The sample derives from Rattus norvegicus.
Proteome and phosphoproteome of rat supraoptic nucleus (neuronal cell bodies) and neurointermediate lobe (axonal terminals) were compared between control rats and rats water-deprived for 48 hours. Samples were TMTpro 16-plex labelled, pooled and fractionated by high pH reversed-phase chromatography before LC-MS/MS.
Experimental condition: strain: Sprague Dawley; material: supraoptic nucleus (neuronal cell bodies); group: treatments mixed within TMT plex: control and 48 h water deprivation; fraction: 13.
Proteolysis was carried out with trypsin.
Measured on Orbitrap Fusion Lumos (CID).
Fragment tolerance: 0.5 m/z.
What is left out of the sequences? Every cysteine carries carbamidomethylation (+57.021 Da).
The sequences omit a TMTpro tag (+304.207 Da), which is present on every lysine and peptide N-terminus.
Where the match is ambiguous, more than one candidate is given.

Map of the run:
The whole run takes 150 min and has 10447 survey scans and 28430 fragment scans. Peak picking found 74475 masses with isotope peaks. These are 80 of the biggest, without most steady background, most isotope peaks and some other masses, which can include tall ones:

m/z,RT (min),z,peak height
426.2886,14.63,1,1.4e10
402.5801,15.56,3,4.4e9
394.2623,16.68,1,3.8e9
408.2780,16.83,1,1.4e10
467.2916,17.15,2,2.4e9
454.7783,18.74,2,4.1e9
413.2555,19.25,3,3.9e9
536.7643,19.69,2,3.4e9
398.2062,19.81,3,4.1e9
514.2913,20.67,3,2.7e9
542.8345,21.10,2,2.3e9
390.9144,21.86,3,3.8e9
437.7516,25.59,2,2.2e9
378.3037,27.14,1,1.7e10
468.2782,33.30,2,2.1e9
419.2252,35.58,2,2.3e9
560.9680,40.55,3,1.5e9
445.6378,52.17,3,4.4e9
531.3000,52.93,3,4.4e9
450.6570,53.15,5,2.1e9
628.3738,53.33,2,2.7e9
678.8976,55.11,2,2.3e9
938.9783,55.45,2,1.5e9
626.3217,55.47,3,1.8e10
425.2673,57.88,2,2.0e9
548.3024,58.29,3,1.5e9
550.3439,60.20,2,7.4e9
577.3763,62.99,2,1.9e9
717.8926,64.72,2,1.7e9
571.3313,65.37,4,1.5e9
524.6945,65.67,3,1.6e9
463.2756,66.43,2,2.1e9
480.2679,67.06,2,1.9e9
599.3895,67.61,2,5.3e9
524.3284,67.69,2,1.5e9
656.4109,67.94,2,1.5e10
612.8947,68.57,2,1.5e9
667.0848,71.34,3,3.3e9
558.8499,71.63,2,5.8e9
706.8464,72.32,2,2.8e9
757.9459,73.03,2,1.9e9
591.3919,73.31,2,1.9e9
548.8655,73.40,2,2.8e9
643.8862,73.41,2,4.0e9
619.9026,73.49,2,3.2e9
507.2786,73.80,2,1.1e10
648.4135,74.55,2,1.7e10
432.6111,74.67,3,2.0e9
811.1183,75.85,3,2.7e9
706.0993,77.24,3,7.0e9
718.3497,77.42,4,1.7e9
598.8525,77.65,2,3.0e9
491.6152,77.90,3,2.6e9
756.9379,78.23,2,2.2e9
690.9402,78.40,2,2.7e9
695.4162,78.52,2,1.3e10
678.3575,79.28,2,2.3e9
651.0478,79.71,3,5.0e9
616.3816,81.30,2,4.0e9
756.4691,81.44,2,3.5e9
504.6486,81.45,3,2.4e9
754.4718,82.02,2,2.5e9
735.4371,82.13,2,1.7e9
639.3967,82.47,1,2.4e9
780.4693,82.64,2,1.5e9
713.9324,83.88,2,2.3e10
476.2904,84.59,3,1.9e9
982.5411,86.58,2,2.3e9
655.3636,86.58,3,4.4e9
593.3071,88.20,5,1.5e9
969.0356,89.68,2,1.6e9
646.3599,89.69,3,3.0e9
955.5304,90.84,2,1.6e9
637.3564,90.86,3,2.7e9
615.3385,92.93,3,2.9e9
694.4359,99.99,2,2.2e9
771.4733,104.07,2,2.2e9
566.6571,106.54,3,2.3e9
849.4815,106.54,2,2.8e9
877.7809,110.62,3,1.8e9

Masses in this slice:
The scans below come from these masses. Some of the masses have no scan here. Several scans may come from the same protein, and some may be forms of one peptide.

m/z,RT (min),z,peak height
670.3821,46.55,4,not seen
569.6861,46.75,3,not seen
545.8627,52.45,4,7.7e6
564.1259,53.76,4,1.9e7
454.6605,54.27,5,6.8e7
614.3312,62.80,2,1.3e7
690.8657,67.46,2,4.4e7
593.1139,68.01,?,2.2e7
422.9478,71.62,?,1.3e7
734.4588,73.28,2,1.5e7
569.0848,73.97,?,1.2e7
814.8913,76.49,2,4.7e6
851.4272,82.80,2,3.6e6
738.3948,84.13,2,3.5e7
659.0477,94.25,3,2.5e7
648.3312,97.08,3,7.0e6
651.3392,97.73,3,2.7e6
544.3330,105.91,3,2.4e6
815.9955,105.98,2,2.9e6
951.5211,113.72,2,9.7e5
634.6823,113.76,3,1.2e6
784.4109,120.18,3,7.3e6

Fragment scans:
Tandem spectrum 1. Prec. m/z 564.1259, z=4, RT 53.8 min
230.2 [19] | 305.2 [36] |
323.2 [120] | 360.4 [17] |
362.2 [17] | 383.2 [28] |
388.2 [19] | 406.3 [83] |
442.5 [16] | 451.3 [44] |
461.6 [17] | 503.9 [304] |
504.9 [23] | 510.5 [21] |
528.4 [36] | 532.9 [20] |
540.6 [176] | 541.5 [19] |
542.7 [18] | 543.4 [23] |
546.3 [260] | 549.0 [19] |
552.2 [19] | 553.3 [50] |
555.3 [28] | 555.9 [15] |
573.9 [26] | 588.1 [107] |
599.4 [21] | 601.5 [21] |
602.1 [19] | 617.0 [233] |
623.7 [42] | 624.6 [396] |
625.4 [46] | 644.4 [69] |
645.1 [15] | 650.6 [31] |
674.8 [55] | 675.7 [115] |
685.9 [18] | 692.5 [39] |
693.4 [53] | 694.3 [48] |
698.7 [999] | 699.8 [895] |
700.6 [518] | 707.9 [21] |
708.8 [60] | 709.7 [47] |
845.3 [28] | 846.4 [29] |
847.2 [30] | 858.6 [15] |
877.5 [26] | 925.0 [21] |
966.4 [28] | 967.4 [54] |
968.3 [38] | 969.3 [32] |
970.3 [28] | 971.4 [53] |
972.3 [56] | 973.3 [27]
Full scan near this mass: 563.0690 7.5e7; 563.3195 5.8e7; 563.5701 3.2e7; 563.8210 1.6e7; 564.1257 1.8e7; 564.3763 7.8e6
Matched peaks: 406.3: b1; 451.3: y1; 503.9: b4²⁺; 540.6: y4²⁺; 546.3: a3; 588.1: b6²⁺; 617.0: y9³⁺; 624.6: y6²⁺
Candidates, best first:
1. TPAKPAPVKK (confidence 98%)

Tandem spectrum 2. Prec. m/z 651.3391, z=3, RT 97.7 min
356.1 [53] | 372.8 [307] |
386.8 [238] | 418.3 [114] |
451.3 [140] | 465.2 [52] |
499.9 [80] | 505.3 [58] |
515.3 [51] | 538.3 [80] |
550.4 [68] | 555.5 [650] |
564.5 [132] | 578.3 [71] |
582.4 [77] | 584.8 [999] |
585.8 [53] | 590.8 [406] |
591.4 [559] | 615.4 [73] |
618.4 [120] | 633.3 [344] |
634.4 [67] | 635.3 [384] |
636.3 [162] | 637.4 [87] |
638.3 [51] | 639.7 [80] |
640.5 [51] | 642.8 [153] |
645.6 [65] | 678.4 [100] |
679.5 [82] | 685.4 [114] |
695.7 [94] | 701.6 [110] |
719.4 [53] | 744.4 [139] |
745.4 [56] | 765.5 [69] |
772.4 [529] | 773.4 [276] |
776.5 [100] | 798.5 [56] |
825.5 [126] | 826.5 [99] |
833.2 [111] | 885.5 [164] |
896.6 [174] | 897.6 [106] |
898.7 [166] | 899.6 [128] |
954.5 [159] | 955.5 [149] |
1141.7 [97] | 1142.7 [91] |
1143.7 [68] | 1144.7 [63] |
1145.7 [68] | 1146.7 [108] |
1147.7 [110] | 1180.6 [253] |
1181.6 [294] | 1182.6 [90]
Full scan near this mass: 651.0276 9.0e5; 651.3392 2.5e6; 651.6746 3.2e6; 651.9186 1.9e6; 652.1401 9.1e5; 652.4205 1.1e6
Matched peaks: 386.8: b4²⁺; 465.2: b1; 499.9: b6²⁺; 515.3: y4; 550.4: a2; 555.5: b7-H2O²⁺; 564.5: b7²⁺; 578.3: b2; 590.8: y9²⁺; 635.3: b3; 636.3: b3 13C; 678.4: y5; 719.4: b9²⁺; 744.4: y12²⁺ or a4; 772.4: b4; 773.4: b4 13C; 776.5: b10²⁺; 825.5: y6; 833.2: b11²⁺; 954.5: y7; 1180.6: y9
Candidates, best first:
1. CLGHPEEFYNLLR (confidence 99%)

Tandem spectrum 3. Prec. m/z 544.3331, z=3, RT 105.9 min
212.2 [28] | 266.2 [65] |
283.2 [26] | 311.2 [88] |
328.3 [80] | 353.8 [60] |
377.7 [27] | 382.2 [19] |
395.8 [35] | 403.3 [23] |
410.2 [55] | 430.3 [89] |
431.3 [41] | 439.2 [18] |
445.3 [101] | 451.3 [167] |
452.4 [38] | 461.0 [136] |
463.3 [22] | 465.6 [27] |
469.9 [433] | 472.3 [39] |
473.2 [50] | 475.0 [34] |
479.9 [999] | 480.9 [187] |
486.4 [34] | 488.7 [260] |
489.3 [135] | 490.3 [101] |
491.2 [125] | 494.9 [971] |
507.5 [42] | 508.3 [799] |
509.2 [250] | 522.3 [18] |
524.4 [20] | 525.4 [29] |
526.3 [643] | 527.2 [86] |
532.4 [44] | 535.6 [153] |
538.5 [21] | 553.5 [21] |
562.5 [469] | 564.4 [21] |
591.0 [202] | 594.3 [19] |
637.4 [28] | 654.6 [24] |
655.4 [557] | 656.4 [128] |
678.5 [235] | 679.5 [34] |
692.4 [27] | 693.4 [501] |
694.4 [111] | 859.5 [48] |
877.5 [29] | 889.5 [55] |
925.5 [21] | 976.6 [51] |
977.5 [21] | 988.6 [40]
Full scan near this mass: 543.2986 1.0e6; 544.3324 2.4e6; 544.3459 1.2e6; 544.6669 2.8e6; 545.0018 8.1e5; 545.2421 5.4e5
Matched peaks: 328.3: y3²⁺; 395.8: b5²⁺; 430.3: b6-H2O²⁺; 451.3: y1; 461.0: y6-H2O²⁺; 469.9: y6²⁺; 479.9: b7-H2O²⁺; 488.7: b7²⁺; 491.2: y2-NH3; 508.3: y2; 509.2: y2 13C; 562.5: b8²⁺; 594.3: b3; 637.4: y3-H2O; 655.4: y3; 656.4: y3 13C; 693.4: b4; 694.4: b4 13C; 859.5: b6-H2O; 877.5: b6; 976.6: b7; 977.5: b7 13C
Candidates, best first:
1. FAAVPSVFGK (confidence 99%)

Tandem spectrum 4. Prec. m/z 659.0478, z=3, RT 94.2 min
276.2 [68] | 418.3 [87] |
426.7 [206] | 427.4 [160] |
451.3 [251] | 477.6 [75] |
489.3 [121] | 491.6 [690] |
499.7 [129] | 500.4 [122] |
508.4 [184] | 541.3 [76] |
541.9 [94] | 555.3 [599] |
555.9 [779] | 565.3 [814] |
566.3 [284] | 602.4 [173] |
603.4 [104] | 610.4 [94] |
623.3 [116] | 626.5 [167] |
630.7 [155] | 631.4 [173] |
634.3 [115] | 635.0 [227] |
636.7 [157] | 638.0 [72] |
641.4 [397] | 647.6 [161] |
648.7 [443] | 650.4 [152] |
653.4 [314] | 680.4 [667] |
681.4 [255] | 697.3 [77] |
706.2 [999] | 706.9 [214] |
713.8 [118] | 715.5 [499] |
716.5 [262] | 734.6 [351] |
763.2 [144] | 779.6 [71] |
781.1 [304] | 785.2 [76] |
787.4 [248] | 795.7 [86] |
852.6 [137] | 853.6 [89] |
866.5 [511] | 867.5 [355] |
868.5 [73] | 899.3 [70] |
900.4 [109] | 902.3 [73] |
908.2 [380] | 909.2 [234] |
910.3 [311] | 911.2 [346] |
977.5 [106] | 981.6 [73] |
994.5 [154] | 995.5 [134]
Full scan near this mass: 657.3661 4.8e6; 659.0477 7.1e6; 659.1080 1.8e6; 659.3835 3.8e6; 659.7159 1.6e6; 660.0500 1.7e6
Matched peaks: 418.3: b1; 426.7: b5²⁺; 451.3: y1; 489.3: b2; 491.6: b6²⁺; 508.4: y2; 555.3: b7²⁺; 565.3: y3; 566.3: y3 13C; 602.4: b3; 630.7: y8²⁺; 648.7: b8²⁺; 653.4: precursor-H2O³⁺; 680.4: y4; 681.4: y4 13C; 706.2: b9²⁺; 715.5: b4; 716.5: b4 13C; 734.6: b10²⁺; 763.2: b11²⁺; 779.6: y11²⁺; 852.6: b5; 853.6: b5 13C; 866.5: y5; 867.5: y5 13C; 977.5: y6-NH3; 981.6: b6; 994.5: y6
Candidates, best first:
1. LALLHEQWDGGK (confidence 99%)

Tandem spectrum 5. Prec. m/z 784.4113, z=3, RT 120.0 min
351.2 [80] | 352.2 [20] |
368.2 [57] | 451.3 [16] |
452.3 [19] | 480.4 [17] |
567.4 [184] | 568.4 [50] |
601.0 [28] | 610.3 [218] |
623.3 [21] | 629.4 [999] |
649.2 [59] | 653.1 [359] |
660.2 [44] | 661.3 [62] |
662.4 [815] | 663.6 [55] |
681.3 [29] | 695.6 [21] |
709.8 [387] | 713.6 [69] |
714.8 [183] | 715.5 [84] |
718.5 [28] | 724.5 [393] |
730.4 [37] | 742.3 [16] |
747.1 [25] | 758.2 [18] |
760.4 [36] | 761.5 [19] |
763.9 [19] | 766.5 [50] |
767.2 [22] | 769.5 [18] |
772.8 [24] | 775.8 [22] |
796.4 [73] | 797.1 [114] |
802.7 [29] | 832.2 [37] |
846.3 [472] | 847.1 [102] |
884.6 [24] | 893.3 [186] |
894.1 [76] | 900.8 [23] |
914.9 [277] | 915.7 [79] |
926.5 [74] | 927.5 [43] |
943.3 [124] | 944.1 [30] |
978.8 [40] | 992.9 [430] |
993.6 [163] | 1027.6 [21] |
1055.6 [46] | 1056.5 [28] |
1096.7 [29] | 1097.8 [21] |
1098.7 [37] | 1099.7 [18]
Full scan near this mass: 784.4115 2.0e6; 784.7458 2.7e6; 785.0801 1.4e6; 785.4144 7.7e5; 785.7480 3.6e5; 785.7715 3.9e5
Matched peaks: 368.2: y2; 452.3: b1; 567.4: b2; 568.4: b2 13C; 610.3: b13³⁺; 629.4: b14³⁺; 661.3: y5; 662.4: b15³⁺; 713.6: y12²⁺; 724.5: b16³⁺; 747.1: b10²⁺; 760.4: y6; 761.5: y6 13C; 796.4: b11²⁺; 846.3: b12²⁺; 893.3: y15²⁺; 914.9: b13²⁺; 926.5: b5; 927.5: b5 13C; 943.3: b14²⁺; 992.9: b15²⁺; 1027.6: y9; 1055.6: b6; 1056.5: b6 13C
Candidates, best first:
1. FDFPDELRPAVVHGVWY (confidence 99%)

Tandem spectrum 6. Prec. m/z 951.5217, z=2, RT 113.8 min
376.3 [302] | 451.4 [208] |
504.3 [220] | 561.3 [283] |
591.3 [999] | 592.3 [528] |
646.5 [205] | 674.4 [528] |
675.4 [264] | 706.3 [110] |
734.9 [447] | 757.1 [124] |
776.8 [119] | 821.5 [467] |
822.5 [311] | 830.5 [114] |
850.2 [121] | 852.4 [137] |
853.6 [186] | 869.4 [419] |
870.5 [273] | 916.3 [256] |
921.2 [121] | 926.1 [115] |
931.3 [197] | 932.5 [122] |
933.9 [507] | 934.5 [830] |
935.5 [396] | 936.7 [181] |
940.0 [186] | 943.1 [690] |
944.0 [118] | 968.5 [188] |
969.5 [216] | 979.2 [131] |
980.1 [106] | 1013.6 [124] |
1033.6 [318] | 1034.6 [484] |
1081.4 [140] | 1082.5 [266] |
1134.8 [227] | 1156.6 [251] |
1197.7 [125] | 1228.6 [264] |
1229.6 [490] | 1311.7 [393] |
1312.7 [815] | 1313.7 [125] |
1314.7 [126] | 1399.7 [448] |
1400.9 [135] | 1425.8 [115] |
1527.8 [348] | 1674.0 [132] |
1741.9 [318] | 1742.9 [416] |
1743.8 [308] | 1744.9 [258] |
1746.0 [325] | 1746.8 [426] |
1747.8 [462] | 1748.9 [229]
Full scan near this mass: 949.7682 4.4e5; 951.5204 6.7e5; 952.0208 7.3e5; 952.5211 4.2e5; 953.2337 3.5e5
Matched peaks: 376.3: b1; 504.3: b2; 561.3: b3; 591.3: y5; 646.5: a4; 674.4: b4; 675.4: b4 13C; 706.3: y6; 821.5: b5; 822.5: b5 13C; 852.4: y7-NH3; 869.4: y7; 870.5: y7 13C; 934.5: b6; 935.5: b6 13C; 968.5: y8; 1033.6: b7; 1081.4: y9; 1228.6: y10; 1311.7: b9
Candidates, best first:
1. AQGIFLVYDISSER (confidence 99%)

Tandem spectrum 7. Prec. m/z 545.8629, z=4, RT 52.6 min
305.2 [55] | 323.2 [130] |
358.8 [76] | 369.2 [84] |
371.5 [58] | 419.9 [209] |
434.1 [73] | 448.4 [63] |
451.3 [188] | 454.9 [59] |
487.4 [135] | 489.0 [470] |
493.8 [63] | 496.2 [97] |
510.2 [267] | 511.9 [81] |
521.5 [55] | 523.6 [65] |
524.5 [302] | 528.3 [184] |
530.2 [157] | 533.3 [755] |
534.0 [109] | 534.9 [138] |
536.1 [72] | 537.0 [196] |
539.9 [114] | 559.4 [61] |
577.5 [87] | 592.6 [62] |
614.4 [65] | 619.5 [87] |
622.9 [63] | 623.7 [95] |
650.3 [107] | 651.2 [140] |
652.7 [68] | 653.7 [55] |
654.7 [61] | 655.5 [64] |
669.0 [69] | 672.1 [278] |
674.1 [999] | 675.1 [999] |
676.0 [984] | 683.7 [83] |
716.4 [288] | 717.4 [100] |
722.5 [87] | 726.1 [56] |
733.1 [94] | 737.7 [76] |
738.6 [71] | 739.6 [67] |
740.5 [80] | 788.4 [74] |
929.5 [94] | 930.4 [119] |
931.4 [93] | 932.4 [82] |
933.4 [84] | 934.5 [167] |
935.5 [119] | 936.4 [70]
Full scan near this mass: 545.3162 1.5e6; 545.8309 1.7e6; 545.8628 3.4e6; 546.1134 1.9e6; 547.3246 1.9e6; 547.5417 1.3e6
Matched peaks: 358.8: y4²⁺; 369.2: b1²⁺; 419.9: b2²⁺; 451.3: y1; 489.0: b5³⁺; 619.5: y3; 623.7: y6²⁺; 672.1: y7²⁺; 716.4: y4; 717.4: y4 13C; 722.5: y8²⁺; 733.1: b5²⁺; 737.7: b1
Candidates, best first:
1. KTPPKPPAK (confidence 95%)

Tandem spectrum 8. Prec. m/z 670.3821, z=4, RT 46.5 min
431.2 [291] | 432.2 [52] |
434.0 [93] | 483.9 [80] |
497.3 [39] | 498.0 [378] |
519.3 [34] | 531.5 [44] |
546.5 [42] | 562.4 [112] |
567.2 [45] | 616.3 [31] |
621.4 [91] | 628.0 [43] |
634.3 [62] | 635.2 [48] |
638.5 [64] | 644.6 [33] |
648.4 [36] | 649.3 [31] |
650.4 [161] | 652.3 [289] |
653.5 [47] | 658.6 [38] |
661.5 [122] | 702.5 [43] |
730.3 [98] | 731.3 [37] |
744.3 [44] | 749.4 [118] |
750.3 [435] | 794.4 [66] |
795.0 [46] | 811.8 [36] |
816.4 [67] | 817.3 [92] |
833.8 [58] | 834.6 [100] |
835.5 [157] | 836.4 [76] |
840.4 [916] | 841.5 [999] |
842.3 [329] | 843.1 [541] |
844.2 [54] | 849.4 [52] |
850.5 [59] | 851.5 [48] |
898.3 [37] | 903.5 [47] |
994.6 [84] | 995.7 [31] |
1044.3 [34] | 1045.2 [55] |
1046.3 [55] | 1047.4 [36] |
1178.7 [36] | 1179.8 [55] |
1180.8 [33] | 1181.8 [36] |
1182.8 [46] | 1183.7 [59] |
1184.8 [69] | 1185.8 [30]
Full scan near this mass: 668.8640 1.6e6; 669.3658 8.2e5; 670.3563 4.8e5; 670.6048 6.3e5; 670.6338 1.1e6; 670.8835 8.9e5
Matched peaks: 431.2: y4; 432.2: y4 13C; 434.0: b2²⁺ or b1; 498.0: b3²⁺ or y12³⁺; 562.4: y14³⁺; 650.4: b10³⁺; 702.5: y11²⁺; 730.3: y7; 731.3: y7 13C; 749.4: y16³⁺; 750.3: b13³⁺ or b9-H2O²⁺; 794.4: y13²⁺; 835.5: b16³⁺; 843.1: y14²⁺; 994.6: b3; 995.7: b3 13C
Candidates, best first:
1. EKQPPSGPSKPSDGQAR (confidence 99%)

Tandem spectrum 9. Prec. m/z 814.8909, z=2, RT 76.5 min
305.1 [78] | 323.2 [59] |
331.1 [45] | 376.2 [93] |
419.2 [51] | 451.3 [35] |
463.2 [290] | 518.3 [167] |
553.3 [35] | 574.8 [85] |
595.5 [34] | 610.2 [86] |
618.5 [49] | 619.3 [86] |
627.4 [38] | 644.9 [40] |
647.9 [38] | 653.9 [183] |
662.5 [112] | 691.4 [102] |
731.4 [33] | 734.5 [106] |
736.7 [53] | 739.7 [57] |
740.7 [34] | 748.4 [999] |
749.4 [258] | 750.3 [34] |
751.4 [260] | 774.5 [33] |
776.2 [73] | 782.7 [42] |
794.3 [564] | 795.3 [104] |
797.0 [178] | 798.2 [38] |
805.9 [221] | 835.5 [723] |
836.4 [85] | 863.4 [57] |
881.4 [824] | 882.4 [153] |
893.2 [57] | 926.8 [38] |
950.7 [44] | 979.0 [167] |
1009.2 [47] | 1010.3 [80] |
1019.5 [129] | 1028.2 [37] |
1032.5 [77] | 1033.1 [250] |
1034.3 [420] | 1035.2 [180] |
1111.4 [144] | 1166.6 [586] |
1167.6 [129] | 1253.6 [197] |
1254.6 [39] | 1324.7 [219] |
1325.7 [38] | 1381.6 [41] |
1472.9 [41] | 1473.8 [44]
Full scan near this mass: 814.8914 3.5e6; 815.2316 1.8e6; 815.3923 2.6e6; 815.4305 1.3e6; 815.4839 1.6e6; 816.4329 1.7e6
Matched peaks: 305.1: y3; 376.2: y4; 419.2: b1; 463.2: y5; 518.3: b2; 610.2: y6; 619.3: b3; 731.4: b4-NH3; 748.4: b4; 749.4: b4 13C; 776.2: y8-H2O; 794.3: y8; 795.3: y8 13C; 805.9: precursor-H2O²⁺; 835.5: b5; 836.4: b5 13C; 863.4: y9-H2O; 881.4: y9; 882.4: y9 13C; 1010.3: y10; 1019.5: b7; 1111.4: y11; 1166.6: b8; 1167.6: b8 13C; 1253.6: b9; 1254.6: b9 13C; 1324.7: b10; 1325.7: b10 13C; 1381.6: b11
Candidates, best first:
1. NVTESPSFSAGDN (confidence 99%)

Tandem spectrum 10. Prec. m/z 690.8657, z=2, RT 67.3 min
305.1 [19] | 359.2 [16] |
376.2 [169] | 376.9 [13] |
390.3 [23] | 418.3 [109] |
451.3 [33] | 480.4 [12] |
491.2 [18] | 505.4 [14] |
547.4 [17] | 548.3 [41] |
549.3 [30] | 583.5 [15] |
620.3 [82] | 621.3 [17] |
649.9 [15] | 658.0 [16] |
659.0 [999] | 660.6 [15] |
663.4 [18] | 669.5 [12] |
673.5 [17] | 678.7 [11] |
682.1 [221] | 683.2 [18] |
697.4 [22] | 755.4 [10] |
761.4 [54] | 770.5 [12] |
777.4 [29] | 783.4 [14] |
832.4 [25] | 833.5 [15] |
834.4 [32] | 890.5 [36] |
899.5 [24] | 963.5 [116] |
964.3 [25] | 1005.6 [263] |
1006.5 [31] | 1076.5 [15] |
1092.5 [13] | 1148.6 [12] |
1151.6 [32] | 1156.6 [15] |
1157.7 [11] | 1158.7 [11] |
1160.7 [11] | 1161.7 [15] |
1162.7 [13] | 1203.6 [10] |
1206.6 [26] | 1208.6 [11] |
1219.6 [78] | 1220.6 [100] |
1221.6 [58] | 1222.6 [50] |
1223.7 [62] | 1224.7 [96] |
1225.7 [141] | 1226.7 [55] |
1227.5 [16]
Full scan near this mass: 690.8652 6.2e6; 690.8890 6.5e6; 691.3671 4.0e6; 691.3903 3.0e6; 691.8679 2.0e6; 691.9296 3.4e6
Matched peaks: 376.2: y3; 390.3: a1; 418.3: b1; 682.1: precursor-H2O²⁺; 777.4: b4; 832.4: y7; 833.5: y7 13C; 890.5: b5; 963.5: y8; 964.3: y8 13C; 1005.6: b6; 1006.5: b6 13C; 1206.6: b8
Candidates, best first:
1. LMNNLDSNR (confidence 99%)

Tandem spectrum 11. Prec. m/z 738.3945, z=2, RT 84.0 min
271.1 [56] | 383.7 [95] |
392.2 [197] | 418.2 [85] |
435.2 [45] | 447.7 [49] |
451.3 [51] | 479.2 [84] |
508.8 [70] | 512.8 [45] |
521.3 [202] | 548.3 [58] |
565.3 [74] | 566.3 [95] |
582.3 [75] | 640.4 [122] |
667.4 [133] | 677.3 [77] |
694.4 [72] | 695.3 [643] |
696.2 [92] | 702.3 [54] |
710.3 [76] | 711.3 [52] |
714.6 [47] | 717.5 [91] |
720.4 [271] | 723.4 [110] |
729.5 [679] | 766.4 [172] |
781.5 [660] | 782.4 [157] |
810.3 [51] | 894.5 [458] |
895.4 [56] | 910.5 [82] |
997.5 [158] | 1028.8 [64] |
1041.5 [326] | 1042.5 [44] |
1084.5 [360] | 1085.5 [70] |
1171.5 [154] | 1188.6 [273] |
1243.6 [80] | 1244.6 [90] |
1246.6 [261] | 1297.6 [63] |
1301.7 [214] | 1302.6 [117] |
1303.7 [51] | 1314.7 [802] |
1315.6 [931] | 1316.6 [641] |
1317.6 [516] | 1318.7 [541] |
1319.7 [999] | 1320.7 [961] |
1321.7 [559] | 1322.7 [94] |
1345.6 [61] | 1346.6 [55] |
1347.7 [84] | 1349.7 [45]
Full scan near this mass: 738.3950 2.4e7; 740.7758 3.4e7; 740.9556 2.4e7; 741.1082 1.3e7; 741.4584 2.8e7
Matched peaks: 271.1: y2-NH3; 392.2: b1; 418.2: y3-NH3; 435.2: y3; 451.3: a2; 479.2: b2; 548.3: b3-H2O; 565.3: y4-NH3; 566.3: b3; 582.3: y4; 667.4: a4; 677.3: b4-H2O; 695.3: b4; 696.2: b4 13C; 710.3: y5; 729.5: precursor-H2O²⁺; 766.4: b5; 781.5: y6; 782.4: y6 13C; 894.5: b6; 895.4: b6 13C; 910.5: y7; 997.5: y8; 1041.5: b7; 1042.5: b7 13C; 1084.5: y9; 1085.5: y9 13C; 1171.5: b8-NH3; 1188.6: b8; 1301.7: b9; 1302.6: b9 13C
Candidates, best first:
1. SSSEAQFFLR (confidence 99%)

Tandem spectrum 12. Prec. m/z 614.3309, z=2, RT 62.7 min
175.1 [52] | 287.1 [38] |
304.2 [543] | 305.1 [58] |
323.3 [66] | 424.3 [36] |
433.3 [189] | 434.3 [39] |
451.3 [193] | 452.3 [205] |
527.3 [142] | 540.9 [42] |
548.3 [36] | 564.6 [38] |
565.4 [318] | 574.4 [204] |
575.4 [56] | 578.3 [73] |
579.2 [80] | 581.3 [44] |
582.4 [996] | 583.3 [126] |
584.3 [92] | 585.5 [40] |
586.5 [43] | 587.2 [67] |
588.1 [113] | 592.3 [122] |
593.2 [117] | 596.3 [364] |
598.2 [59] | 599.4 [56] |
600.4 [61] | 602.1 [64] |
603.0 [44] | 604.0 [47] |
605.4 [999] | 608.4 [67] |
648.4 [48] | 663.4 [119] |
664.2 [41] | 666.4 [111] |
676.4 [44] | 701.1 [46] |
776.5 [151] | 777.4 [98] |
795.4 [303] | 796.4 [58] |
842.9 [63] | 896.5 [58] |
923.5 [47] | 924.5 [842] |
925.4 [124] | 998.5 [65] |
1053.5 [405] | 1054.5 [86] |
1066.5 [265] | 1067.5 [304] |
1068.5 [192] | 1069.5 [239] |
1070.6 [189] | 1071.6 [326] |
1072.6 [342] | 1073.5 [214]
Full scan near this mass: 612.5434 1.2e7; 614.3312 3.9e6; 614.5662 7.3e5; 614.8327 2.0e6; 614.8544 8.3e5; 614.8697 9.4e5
Matched peaks: 175.1: y1; 287.1: y2-NH3; 304.2: y2; 424.3: a1; 433.3: y3; 434.3: y3 13C; 452.3: b1; 548.3: b2-NH3; 565.4: b2; 605.4: precursor-H2O²⁺; 648.4: b3-H2O; 663.4: y5; 664.2: y5 13C; 666.4: b3; 776.5: y6; 777.4: y6 13C; 795.4: b4; 796.4: b4 13C; 896.5: a5; 924.5: b5; 925.4: b5 13C; 1053.5: b6; 1054.5: b6 13C
Candidates, best first:
1. FITEEER (confidence 99%)

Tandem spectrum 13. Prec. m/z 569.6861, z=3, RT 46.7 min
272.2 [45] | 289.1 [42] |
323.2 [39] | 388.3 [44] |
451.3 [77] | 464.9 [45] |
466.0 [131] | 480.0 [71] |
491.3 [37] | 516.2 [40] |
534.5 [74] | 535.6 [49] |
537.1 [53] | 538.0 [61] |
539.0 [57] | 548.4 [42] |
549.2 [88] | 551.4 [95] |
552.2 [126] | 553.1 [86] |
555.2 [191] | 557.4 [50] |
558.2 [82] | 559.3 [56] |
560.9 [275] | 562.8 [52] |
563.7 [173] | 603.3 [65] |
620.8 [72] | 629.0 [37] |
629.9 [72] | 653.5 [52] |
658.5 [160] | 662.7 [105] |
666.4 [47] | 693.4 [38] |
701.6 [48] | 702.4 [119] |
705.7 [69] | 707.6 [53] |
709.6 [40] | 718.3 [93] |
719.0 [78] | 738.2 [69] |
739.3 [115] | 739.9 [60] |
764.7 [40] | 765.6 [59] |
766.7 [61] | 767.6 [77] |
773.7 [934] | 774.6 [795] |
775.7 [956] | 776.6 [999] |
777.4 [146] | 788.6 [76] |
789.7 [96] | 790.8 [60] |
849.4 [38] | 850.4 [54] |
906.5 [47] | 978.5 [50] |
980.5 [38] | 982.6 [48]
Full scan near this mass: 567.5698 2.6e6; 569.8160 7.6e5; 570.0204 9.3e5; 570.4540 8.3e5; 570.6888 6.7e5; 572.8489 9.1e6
Matched peaks: 272.2: y2; 563.7: precursor-H2O³⁺; 603.3: b4; 629.9: y9²⁺; 658.5: y10²⁺; 702.4: b5; 718.3: b9²⁺; 906.5: y5
Candidates, best first:
1. SGPGVVTTKPR (confidence 90%)

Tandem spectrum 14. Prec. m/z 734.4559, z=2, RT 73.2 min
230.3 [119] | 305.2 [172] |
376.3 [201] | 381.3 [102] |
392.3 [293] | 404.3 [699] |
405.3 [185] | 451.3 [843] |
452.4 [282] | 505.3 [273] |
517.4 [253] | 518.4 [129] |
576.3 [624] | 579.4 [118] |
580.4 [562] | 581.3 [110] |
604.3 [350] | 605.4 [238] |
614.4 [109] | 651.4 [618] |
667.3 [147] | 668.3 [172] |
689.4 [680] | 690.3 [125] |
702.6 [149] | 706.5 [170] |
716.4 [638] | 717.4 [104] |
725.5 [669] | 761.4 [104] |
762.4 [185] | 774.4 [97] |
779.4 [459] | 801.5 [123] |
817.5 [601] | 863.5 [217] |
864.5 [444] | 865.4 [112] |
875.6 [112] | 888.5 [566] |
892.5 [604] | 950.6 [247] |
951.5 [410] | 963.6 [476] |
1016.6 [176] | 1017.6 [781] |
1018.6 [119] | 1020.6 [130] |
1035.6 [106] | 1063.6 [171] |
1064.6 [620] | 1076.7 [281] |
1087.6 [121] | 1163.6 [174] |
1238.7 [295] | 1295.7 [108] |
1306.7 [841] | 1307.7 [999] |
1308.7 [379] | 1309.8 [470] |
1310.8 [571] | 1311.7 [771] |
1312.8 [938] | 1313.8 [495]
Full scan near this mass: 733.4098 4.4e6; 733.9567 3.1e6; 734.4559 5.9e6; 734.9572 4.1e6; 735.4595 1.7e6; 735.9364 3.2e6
Matched peaks: 392.3: b1; 451.3: y1; 452.4: y1 13C; 505.3: b2; 576.3: b3; 580.4: y2; 581.3: y2 13C; 651.4: y3; 689.4: b4; 690.3: b4 13C; 725.5: precursor-H2O²⁺; 762.4: y4-NH3; 779.4: y4; 817.5: b5; 888.5: b6; 892.5: y5; 963.6: y6; 1017.6: b7; 1018.6: b7 13C; 1076.7: y7
Candidates, best first:
1. SLALQAEK (confidence 99%)

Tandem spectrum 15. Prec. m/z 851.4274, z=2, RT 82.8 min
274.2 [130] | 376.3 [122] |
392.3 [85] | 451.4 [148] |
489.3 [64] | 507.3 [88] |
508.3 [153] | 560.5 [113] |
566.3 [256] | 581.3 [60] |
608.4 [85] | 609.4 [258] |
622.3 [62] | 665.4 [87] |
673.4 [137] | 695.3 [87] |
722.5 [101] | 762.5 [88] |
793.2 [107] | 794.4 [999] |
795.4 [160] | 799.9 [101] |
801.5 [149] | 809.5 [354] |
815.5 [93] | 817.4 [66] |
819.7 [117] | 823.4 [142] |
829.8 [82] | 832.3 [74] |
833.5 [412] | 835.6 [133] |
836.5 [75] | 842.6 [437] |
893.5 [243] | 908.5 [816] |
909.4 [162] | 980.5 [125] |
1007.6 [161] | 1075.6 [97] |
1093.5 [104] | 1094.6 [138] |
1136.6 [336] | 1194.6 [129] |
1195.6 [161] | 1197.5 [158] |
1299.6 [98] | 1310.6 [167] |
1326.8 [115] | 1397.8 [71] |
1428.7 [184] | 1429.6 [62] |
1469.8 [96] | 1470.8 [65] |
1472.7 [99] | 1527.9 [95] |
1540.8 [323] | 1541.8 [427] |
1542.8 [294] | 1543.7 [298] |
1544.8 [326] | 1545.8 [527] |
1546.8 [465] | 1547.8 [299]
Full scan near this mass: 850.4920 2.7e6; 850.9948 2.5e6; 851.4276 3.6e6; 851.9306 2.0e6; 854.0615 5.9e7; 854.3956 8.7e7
Matched peaks: 274.2: y2; 392.3: b1; 566.3: y4; 665.4: b3; 695.3: y5; 794.4: y6; 795.4: y6 13C; 842.6: precursor-H2O²⁺; 908.5: b5; 909.4: y7; 1007.6: b6; 1136.6: b7; 1197.5: y9; 1299.6: b8; 1310.6: y10; 1428.7: b9; 1429.6: b9 13C
Candidates, best first:
1. SLCQDVEYEVR (confidence 99%)

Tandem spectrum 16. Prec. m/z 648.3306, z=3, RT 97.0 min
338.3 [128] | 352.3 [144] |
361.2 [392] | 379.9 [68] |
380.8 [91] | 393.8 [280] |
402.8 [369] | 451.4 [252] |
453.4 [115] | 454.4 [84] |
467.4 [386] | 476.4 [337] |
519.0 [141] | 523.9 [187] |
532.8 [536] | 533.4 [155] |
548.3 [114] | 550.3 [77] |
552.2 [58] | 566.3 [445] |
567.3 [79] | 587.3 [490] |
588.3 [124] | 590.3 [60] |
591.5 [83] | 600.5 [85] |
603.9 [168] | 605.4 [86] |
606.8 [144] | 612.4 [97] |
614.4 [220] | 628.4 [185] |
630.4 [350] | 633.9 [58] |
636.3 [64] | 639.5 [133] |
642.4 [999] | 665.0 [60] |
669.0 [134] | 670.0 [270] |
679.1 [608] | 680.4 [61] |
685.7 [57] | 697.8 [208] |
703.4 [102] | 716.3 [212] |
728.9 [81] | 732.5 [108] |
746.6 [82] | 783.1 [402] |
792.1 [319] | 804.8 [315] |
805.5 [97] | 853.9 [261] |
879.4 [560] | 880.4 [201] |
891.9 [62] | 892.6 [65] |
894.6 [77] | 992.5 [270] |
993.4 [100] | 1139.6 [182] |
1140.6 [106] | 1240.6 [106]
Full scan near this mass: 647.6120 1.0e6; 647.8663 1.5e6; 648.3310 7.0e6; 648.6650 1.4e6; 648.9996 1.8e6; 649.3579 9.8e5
Matched peaks: 352.3: b3²⁺; 361.2: y2; 402.8: b4²⁺; 476.4: b5²⁺; 523.9: b6-H2O²⁺; 532.8: b6²⁺; 548.3: b2-H2O; 566.3: b2; 567.3: b2 13C; 587.3: y4; 588.3: y4 13C; 605.4: b7-H2O²⁺; 614.4: b7²⁺; 642.4: precursor-H2O³⁺; 670.0: b8-H2O²⁺; 679.1: b8²⁺; 680.4: y10-H2O²⁺; 703.4: b3; 716.3: y5; 783.1: b10-H2O²⁺; 792.1: b10²⁺; 879.4: y6; 880.4: y6 13C; 992.5: y7; 993.4: y7 13C; 1139.6: y8; 1140.6: y8 13C; 1240.6: y9
Candidates, best first:
1. NFHTFLYEPEWR (confidence 99%)

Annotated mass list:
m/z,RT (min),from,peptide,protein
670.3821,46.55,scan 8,EKQPPSGPSKPSDGQAR,Lmod1
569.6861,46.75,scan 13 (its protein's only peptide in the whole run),SGPGVVTTKPR,Map1s (rests on one peptide)
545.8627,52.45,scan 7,KTPPKPPAK,Nolc1
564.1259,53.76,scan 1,TPAKPAPVKK,Nolc1
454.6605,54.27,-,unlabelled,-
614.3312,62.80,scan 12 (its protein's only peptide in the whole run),FITEEER,Dars2 (rests on one peptide)
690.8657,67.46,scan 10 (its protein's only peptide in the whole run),LMNNLDSNR,S100a4 (rests on one peptide)
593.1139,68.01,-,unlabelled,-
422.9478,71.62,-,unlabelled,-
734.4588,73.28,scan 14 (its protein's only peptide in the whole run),SLALQAEK,Tnfaip8l2 (rests on one peptide)
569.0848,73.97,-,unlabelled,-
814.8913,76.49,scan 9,NVTESPSFSAGDN,Mag
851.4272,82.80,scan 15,SLCQDVEYEVR,Ppp4r4
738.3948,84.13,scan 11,SSSEAQFFLR,Cntnap1
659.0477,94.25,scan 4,LALLHEQWDGGK,Sra1
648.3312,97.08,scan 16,NFHTFLYEPEWR,Fdft1
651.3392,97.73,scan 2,CLGHPEEFYNLLR,Fdft1
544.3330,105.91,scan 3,FAAVPSVFGK,Tenm1
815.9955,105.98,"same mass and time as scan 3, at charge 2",FAAVPSVFGK,Tenm1
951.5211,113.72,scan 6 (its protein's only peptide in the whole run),AQGIFLVYDISSER,Rab15 (rests on one peptide)
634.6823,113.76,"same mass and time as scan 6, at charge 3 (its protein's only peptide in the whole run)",AQGIFLVYDISSER,Rab15 (rests on one peptide)
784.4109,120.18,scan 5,FDFPDELRPAVVHGVWY,Mag

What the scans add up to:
- Scans 1 and 7: 2 peptides of Nucleolar and coiled-body phosphoprotein 1 (Nolc1, P41777). These scans cover residues 358-367 and 492-500 of its 704 residues.
- Scans 2 and 16: 2 peptides of Squalene synthase (Fdft1, Q02769). These scans cover residues 6-18 and 99-110 of its 416 residues.
- Scans 5 and 9: 2 peptides of Myelin-associated glycoprotein (Mag, P07722). These scans cover residues 44-60 and 541-553 of its 626 residues.